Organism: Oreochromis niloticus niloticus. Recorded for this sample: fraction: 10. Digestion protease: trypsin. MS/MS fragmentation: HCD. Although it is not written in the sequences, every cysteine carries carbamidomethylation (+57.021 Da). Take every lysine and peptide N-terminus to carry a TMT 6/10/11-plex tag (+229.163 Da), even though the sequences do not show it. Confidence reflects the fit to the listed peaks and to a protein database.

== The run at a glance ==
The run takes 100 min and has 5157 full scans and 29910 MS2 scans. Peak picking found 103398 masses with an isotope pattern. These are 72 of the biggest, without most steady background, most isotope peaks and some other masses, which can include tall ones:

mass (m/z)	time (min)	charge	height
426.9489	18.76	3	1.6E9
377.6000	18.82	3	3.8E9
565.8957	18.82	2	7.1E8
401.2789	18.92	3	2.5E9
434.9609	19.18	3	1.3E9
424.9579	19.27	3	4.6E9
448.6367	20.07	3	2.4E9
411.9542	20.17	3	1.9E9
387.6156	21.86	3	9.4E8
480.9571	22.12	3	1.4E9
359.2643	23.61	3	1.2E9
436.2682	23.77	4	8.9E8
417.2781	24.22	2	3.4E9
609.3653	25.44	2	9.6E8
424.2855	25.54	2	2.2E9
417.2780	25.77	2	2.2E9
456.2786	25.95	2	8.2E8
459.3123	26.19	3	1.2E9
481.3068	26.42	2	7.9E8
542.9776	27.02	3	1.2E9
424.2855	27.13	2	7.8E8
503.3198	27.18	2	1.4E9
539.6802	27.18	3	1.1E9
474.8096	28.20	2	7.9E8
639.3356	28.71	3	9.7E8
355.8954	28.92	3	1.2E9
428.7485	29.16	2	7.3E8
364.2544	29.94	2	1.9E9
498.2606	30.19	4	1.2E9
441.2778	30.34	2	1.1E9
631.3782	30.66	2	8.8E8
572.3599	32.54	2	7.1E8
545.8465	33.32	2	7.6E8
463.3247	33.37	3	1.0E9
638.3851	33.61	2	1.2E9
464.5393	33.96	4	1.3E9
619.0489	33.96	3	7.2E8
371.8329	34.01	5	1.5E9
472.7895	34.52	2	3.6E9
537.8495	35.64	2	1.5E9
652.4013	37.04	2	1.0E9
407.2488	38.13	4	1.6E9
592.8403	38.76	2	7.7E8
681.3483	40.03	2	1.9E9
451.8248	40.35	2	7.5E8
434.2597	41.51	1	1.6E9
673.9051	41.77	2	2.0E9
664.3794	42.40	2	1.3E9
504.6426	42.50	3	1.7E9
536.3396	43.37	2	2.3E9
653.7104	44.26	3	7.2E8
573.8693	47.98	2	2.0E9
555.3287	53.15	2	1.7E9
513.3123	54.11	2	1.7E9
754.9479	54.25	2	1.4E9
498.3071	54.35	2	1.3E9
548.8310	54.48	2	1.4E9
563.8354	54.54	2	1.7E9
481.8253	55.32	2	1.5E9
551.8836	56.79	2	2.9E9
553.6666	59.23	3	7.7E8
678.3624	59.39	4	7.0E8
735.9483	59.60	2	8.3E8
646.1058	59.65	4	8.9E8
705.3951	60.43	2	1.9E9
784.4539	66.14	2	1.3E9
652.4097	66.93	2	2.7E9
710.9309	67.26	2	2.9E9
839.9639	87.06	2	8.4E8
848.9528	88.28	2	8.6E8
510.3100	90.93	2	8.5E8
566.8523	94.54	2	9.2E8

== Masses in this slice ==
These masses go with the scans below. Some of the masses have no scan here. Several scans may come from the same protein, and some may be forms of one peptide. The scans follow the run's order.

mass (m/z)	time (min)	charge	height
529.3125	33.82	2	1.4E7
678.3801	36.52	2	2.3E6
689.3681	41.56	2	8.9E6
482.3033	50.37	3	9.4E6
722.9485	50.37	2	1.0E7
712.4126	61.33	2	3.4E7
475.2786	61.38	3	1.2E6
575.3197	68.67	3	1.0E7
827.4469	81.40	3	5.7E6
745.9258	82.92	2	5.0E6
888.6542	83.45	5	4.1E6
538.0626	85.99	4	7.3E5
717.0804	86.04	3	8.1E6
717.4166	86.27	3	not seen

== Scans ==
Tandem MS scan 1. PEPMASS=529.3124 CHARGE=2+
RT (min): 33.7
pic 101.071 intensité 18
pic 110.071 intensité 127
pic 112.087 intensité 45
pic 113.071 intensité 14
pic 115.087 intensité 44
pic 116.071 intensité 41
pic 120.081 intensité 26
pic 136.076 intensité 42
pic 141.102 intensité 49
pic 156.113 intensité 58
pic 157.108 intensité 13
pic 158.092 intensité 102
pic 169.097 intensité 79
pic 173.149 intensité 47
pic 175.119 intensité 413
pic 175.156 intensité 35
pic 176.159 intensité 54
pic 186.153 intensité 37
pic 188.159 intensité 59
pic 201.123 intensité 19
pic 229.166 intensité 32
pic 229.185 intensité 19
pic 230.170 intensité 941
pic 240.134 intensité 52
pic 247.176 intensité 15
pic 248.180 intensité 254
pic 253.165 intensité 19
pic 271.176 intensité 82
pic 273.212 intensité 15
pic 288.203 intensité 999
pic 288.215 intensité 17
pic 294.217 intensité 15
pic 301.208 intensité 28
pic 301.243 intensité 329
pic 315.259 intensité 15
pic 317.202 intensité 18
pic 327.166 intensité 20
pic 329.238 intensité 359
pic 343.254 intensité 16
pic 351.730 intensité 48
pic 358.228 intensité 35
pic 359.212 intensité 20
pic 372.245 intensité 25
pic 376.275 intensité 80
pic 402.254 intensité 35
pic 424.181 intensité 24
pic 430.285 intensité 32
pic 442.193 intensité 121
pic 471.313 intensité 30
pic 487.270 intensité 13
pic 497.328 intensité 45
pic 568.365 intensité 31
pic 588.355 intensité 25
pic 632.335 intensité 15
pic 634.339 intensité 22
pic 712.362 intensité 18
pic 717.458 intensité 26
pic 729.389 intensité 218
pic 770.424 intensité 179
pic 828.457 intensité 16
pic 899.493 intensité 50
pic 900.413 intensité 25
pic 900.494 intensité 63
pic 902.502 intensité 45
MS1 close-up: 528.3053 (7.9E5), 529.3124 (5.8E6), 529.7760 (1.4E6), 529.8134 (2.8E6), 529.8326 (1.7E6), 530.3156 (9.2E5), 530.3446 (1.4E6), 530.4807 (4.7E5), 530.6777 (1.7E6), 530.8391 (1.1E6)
Explained peaks: 175.119 y(1), 288.203 y(2), 632.335 y(6), 729.389 y(7), 329.238 b(1), 497.328 b(3), 568.365 b(4), 770.424 b(6), 157.108 y(1)-H2O, 158.092 y(1)-NH3, 271.176 y(2)-NH3, 712.362 y(7)-NH3, 301.243 a(1), 141.102 int(PA-CO), 169.097 int(PA), 240.134 int(PAA), 327.166 int(PAAS), 442.193 int(PAASD), 112.087 immonium R-NH3, 230.170 whole tag
Match: VPAASDIR (confidence 99%)
From: Myosin light chain kinase, smooth muscle (MYLK, A0A669DNV4)

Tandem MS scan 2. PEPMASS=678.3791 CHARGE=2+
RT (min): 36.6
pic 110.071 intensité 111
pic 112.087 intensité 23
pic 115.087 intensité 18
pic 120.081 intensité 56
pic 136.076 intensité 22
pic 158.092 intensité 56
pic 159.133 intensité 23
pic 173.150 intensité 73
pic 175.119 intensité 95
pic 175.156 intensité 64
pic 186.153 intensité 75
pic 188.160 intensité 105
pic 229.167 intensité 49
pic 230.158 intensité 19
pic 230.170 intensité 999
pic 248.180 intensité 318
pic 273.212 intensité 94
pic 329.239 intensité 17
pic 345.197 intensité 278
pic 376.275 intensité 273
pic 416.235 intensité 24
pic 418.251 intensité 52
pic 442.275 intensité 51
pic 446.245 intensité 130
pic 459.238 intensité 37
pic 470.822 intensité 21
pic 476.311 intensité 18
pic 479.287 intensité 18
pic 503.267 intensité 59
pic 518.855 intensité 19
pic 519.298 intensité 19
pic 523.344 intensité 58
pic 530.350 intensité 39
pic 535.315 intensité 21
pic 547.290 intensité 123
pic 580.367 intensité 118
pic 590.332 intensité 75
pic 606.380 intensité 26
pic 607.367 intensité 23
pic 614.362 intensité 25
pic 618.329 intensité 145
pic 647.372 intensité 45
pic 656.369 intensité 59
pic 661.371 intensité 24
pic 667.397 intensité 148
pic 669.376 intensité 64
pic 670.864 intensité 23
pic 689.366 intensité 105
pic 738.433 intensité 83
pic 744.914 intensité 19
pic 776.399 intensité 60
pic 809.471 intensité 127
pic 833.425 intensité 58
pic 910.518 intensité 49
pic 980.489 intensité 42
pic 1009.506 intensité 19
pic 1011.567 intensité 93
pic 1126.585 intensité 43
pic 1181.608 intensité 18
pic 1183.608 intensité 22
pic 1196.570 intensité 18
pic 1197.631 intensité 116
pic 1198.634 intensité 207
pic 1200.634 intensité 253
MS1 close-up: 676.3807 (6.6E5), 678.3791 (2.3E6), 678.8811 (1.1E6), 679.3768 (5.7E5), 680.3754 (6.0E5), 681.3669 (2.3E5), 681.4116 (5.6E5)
Explained peaks: 376.275 y(1), 523.344 y(2), 580.367 y(3), 667.397 y(4), 738.433 y(5), 809.471 y(6), 910.518 y(7), 1011.567 y(8), 345.197 b(1), 446.245 b(2), 547.290 b(3), 618.329 b(4), 689.366 b(5), 776.399 b(6), 833.425 b(7), 980.489 b(8), 418.251 a(2), 519.298 a(3), 590.332 a(4), 661.371 a(5), 669.376 p-H2O^2, 120.081 immonium F, 230.170 whole tag
Match: DTTAASGFK (confidence 99%)
From: Nuclear pore complex protein Nup153 (nup153, I3J2S0)

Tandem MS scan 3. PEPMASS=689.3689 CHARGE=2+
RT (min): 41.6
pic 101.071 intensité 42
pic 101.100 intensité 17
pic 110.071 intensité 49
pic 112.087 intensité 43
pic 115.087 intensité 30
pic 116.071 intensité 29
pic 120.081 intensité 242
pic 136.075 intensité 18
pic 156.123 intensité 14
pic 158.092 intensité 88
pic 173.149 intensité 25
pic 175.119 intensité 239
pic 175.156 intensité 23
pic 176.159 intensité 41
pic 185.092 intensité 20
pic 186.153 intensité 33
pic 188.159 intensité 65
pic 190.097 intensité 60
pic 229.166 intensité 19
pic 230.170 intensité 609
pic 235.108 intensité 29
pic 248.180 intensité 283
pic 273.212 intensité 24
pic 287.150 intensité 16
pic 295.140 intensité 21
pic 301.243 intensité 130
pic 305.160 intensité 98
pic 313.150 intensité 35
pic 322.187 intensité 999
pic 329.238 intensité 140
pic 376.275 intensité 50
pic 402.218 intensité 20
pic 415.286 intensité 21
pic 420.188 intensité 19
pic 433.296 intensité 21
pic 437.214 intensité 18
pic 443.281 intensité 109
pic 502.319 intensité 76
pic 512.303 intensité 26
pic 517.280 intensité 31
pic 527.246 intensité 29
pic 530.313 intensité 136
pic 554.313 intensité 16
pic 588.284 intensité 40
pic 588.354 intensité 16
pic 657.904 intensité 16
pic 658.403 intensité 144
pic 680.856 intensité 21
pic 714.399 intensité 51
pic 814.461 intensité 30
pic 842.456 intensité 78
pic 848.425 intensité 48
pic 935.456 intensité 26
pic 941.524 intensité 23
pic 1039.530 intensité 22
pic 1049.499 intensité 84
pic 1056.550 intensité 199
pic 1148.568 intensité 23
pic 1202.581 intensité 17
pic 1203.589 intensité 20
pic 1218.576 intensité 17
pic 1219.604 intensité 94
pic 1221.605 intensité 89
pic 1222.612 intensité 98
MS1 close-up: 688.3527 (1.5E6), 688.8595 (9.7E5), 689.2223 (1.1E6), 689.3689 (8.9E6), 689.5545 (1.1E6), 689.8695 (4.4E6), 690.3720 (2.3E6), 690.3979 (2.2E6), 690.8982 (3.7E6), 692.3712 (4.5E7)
Explained peaks: 175.119 y(1), 322.187 y(2), 437.214 y(3), 848.425 y(7), 935.456 y(8), 1049.499 y(9), 329.238 b(1), 443.281 b(2), 530.313 b(3), 714.399 b(5), 842.456 b(6), 941.524 b(7), 1056.550 b(8), 158.092 y(1)-NH3, 305.160 y(2)-NH3, 420.188 y(3)-NH3, 512.303 b(3)-H2O, 1039.530 b(8)-NH3, 301.243 a(1), 415.286 a(2), 502.319 a(3), 814.461 a(6), 680.856 p-NH3^2, 185.092 int(SP), 295.140 int(PSQ-H2O), 313.150 int(PSQ), 527.246 int(PSQVD), 101.071 immonium Q, 112.087 immonium R-NH3, 120.081 immonium F, 230.170 whole tag
Match: VNSPSQVDFR (confidence 99%)
From: Myosin light chain kinase, smooth muscle (MYLK, A0A669DNV4)

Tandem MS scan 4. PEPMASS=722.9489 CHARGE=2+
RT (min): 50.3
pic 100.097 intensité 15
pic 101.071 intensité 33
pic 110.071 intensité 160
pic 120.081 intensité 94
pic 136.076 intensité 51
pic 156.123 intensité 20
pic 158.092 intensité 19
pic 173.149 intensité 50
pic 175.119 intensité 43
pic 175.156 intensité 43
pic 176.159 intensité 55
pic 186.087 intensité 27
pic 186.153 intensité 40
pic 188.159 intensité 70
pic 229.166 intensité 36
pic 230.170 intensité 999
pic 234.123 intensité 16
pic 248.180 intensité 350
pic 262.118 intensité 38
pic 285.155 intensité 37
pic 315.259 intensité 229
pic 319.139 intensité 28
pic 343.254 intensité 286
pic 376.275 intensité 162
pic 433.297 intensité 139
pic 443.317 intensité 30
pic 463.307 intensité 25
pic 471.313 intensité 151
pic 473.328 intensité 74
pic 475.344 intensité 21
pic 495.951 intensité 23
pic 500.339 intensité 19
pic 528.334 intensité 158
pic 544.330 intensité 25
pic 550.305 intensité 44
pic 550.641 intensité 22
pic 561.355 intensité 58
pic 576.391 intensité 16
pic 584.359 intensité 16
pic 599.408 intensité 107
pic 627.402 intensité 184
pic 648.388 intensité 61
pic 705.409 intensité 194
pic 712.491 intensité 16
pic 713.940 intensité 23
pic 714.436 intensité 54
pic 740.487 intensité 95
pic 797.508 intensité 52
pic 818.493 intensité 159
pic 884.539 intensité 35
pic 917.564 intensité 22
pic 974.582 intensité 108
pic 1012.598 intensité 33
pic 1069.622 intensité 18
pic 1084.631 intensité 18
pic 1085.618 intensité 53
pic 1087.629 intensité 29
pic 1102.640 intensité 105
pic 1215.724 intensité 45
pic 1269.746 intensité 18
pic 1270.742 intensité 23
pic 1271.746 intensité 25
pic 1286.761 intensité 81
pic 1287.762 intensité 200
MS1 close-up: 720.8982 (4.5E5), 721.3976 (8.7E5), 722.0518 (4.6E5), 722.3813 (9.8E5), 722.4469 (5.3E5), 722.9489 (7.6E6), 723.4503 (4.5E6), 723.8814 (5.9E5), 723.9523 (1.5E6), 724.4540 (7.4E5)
Explained peaks: 376.275 y(1), 433.297 y(2), 561.355 y(3), 648.388 y(4), 705.409 y(5), 818.493 y(6), 917.564 y(7), 974.582 y(8), 1102.640 y(9), 343.254 b(1), 471.313 b(2), 528.334 b(3), 627.402 b(4), 740.487 b(5), 797.508 b(6), 884.539 b(7), 1012.598 b(8), 1069.622 b(9), 544.330 y(3)-NH3, 1084.631 y(9)-H2O, 1085.618 y(9)-NH3, 315.259 a(1), 443.317 a(2), 500.339 a(3), 599.408 a(4), 712.491 a(5), 713.940 p-H2O^2, 714.436 p-NH3^2, 158.092 int(QG-CO), 186.087 int(QG), 285.155 int(QGV), 101.071 immonium Q, 230.170 whole tag
Match: IQGVLGSQGK (confidence 99%)
From: Ganglioside GM2 activator (GM2A, I3J975)

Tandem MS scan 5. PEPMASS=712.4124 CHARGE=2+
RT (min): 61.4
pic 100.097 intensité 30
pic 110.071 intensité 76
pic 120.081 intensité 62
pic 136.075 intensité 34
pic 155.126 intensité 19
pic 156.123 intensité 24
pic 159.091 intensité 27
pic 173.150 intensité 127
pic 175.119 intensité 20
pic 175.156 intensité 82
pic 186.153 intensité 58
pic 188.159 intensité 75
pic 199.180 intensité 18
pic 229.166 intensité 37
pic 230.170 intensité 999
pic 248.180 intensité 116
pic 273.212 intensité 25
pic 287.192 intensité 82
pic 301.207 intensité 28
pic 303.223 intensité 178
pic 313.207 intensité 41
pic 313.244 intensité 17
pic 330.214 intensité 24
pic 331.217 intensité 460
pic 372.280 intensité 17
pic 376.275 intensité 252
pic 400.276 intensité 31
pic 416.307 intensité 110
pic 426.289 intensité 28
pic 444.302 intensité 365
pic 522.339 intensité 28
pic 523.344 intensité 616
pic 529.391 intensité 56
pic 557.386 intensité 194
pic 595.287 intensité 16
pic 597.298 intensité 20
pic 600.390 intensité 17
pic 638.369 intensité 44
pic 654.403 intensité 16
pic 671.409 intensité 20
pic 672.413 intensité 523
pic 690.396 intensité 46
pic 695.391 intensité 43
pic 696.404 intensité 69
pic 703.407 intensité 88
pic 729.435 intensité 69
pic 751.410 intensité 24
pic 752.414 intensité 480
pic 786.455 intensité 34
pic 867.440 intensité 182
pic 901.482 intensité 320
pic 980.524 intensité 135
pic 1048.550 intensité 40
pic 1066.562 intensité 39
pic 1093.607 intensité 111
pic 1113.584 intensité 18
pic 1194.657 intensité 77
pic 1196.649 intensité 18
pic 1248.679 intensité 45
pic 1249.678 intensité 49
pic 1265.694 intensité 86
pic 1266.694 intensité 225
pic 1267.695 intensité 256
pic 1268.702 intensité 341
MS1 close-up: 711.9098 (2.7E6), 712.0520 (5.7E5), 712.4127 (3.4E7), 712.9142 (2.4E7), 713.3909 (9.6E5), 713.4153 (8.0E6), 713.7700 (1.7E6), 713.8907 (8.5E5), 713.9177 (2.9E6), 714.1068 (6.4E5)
Explained peaks: 376.275 y(1), 523.344 y(2), 638.369 y(3), 695.391 y(4), 752.414 y(5), 867.440 y(6), 980.524 y(7), 1093.607 y(8), 331.217 b(1), 444.302 b(2), 557.386 b(3), 672.413 b(4), 729.435 b(5), 786.455 b(6), 901.482 b(7), 1048.550 b(8), 426.289 b(2)-H2O, 654.403 b(4)-H2O, 303.223 a(1), 416.307 a(2), 529.391 a(3), 703.407 p-H2O^2, 120.081 immonium F, 230.170 whole tag
Match: TLLDGGDFK (confidence 99%)
From: Keratin 18b (LOC100696071, I3KTF3) (or a close relative)

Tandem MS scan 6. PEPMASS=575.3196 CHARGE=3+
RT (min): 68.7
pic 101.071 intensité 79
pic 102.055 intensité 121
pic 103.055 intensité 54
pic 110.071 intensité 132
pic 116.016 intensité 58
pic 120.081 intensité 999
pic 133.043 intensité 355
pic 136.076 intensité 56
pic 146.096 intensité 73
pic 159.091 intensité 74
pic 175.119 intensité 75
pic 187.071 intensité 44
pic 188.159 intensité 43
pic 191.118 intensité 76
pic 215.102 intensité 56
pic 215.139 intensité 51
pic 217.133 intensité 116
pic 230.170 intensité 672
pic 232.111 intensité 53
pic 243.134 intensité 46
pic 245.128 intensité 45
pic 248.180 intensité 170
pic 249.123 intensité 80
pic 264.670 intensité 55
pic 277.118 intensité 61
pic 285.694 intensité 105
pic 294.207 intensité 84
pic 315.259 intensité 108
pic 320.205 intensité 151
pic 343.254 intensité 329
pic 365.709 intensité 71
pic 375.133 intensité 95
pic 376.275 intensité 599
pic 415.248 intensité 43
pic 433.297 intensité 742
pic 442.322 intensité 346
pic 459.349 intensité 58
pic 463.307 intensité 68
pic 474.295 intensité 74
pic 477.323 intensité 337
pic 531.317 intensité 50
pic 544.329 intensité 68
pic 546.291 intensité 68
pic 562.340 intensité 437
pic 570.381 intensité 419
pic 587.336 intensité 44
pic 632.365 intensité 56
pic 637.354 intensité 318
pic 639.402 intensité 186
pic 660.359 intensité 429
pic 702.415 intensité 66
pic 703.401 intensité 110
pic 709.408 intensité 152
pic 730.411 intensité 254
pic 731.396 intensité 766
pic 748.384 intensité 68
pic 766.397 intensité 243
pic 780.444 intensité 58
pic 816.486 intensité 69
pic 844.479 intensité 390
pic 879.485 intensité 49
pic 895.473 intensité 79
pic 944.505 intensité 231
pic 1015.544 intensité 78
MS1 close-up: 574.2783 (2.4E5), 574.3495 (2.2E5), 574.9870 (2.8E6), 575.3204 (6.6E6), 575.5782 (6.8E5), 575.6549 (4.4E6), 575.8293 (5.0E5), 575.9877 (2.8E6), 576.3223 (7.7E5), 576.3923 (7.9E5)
Explained peaks: 376.275 y(1), 433.297 y(2), 562.340 y(3), 709.408 y(4), 780.444 y(5), 895.473 y(6), 343.254 b(1), 442.322 b(2), 570.381 b(3), 730.411 b(4), 944.505 b(6), 1015.544 b(7), 544.329 y(3)-H2O, 315.259 a(1), 702.415 a(4), 187.071 int(DA), 215.102 int(VD), 249.123 int(FE-CO), 277.118 int(FE), 375.133 int(CVD), 101.071 immonium Q, 102.055 immonium E, 120.081 immonium F, 133.043 immonium C(cam), 230.170 whole tag
Match: LVQCVDAFEGK (confidence 99%)
From: Myosin light chain kinase, smooth muscle (MYLK, A0A669DNV4)

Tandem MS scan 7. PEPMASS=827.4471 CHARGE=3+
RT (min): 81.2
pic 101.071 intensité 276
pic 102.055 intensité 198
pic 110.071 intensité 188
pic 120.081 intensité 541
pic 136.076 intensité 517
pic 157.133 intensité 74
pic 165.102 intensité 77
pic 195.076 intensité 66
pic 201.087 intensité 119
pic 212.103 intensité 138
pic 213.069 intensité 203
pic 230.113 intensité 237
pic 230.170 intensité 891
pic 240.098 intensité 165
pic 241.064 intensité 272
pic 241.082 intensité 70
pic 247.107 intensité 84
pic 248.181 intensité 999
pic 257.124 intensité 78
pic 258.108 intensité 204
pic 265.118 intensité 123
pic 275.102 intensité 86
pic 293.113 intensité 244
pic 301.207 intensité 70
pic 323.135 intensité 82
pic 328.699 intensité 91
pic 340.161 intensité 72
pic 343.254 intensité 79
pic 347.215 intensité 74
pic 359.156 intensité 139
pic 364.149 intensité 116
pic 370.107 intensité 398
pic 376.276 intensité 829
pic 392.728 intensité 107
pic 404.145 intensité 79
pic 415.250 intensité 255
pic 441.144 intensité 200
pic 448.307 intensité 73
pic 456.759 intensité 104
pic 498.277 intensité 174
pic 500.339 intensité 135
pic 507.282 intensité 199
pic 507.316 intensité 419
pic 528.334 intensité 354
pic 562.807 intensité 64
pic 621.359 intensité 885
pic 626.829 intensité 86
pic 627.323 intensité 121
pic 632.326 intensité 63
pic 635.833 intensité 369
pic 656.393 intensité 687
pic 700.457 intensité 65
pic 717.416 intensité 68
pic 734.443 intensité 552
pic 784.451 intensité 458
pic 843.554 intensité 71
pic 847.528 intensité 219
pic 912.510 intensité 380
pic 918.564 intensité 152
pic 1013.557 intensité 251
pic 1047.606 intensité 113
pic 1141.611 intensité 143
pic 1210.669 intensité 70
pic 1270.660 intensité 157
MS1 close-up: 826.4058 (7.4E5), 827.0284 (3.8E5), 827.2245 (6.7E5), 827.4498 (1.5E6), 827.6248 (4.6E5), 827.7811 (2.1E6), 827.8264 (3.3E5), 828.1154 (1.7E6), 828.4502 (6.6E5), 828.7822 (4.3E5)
Explained peaks: 376.276 y(1), 507.316 y(2), 621.359 y(3), 734.443 y(4), 847.528 y(5), 918.564 y(6), 1047.606 y(7), 1210.669 y(8), 301.207 b(1), 415.250 b(2), 528.334 b(3), 656.393 b(4), 784.451 b(5), 912.510 b(6), 1013.557 b(7), 1141.611 b(8), 1270.660 b(9), 717.416 y(4)-NH3, 500.339 a(3), 201.087 int(EA), 212.103 int(QT-H2O), 230.113 int(QT), 240.098 int(QE-H2O), 257.124 int(QQ), 258.108 int(QE), 265.118 int(EY-CO), 275.102 int(EY-H2O), 293.113 int(EY), 359.156 int(TQE), 364.149 int(YEA), 101.071 immonium Q, 102.055 immonium E, 136.076 immonium Y, 230.170 whole tag
Match: ANIQQQTQEYEALLNMK (confidence 99%)
From: Keratin 18b (LOC100696071, I3KTF3) (or a close relative)

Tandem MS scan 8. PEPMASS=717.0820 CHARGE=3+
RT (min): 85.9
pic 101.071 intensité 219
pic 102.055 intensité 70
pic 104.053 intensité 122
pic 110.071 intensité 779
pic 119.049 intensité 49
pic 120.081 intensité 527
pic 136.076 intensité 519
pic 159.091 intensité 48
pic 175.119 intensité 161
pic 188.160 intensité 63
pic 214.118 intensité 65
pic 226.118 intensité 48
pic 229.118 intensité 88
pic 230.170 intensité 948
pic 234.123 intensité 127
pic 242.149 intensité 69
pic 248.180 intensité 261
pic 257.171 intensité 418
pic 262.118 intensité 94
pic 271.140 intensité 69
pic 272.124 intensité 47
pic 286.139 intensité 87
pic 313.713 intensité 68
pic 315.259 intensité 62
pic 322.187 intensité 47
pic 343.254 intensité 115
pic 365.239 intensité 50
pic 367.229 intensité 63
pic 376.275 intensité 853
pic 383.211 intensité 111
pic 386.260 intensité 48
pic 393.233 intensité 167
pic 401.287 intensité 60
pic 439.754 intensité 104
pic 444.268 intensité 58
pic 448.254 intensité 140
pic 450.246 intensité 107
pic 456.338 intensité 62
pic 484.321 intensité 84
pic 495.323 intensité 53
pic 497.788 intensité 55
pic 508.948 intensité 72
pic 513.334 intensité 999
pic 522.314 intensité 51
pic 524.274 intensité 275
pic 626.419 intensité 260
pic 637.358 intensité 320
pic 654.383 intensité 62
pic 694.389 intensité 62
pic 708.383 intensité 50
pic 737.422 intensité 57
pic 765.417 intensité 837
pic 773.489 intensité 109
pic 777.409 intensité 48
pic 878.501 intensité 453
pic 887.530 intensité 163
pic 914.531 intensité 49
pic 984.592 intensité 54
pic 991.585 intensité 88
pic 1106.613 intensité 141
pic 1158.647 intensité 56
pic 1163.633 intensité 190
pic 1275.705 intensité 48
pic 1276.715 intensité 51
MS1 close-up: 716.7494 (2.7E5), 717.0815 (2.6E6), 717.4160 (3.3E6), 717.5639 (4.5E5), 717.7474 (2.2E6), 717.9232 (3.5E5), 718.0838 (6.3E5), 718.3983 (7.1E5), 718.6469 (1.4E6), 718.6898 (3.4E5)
Explained peaks: 376.275 y(1), 513.334 y(2), 257.171 y(2)^2, 626.419 y(3), 313.713 y(3)^2, 773.489 y(4), 887.530 y(5), 444.268 y(5)^2, 522.314 y(7)^2, 1158.647 y(8), 393.233 b(1), 524.274 b(2), 637.358 b(3), 765.417 b(4), 878.501 b(5), 991.585 b(6), 1106.613 b(7), 1163.633 b(8), 495.323 y(2)-H2O, 365.239 a(1), 737.422 a(4), 214.118 int(VN), 229.118 int(ID), 234.123 int(NF-CO), 242.149 int(LQ), 262.118 int(NF), 271.140 int(GVN), 272.124 int(DGV), 286.139 int(IDG), 101.071 immonium Q, 104.053 immonium M, 110.071 immonium H, 120.081 immonium F, 136.076 immonium Y, 230.170 whole tag
Match: YMLQIIDGVNFIHK (confidence 99%)
From: Myosin light chain kinase, smooth muscle (MYLK, A0A669DNV4)

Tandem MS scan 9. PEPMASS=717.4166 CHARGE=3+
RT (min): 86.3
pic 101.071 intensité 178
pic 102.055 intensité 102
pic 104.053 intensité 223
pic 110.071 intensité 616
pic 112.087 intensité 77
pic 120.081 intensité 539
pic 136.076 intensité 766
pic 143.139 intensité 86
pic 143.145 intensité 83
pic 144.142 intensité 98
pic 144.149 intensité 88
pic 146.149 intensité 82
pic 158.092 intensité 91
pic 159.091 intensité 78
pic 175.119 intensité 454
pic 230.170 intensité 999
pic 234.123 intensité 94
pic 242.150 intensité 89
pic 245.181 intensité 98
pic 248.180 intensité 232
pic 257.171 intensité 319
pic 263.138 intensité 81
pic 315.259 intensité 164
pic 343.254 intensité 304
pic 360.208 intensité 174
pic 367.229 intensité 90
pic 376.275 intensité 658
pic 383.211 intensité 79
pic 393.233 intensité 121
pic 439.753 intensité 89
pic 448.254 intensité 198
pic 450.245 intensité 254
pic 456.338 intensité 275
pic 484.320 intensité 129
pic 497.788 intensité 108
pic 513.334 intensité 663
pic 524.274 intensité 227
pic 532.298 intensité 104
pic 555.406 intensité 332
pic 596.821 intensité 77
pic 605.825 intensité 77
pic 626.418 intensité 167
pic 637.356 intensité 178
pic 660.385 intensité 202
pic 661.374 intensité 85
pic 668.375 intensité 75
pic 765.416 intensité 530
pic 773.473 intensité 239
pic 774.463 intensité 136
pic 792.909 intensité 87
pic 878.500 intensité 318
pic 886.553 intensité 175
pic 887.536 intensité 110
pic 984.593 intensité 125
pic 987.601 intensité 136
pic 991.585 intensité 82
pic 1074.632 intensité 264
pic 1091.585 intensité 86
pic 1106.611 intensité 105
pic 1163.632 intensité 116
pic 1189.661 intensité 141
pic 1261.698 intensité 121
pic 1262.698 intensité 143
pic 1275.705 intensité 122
Explained peaks: 376.275 y(1), 513.334 y(2), 257.171 y(2)^2, 626.418 y(3), 887.536 y(5), 393.233 b(1), 524.274 b(2), 637.356 b(3), 765.416 b(4), 878.500 b(5), 991.585 b(6), 1106.611 b(7), 1163.632 b(8), 1262.698 b(9), 242.150 int(LQ), 101.071 immonium Q, 104.053 immonium M, 110.071 immonium H, 120.081 immonium F, 136.076 immonium Y, 230.170 whole tag
Match: YMLQIIDGVNFIHK as its M+1 isotope (confidence 99%)
From: Myosin light chain kinase, smooth muscle (MYLK, A0A669DNV4)

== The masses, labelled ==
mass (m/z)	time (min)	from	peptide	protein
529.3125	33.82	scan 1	VPAASDIR	MYLK
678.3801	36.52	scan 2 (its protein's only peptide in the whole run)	DTTAASGFK	nup153 (rests on one peptide)
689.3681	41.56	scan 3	VNSPSQVDFR	MYLK
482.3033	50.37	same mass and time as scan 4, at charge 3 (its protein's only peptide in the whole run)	IQGVLGSQGK	GM2A (rests on one peptide)
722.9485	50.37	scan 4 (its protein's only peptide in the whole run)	IQGVLGSQGK	GM2A (rests on one peptide)
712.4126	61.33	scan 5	TLLDGGDFK	Keratin 18b (I3KTF3) (or a close relative)
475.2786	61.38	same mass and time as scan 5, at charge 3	TLLDGGDFK	Keratin 18b (I3KTF3) (or a close relative)
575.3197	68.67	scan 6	LVQCVDAFEGK	MYLK
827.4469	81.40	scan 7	ANIQQQTQEYEALLNMK	Keratin 18b (I3KTF3) (or a close relative)
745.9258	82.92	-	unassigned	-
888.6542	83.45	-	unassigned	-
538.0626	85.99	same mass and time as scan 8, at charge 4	YMLQIIDGVNFIHK	MYLK
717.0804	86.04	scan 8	YMLQIIDGVNFIHK	MYLK
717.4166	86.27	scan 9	YMLQIIDGVNFIHK as its M+1 isotope	MYLK

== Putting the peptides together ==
- Scans 1, 3, 6, 8 and 9: 4 peptides of Myosin light chain kinase, smooth muscle (MYLK, A0A669DNV4). These scans cover residues 780-789, 1094-1101, 1280-1290 and 1324-1337 of its 1659 residues.
- Scans 5 and 7: 2 peptides of Keratin 18b (LOC100696071, I3KTF3). These scans cover residues 362-378 and 390-398 of its 410 residues.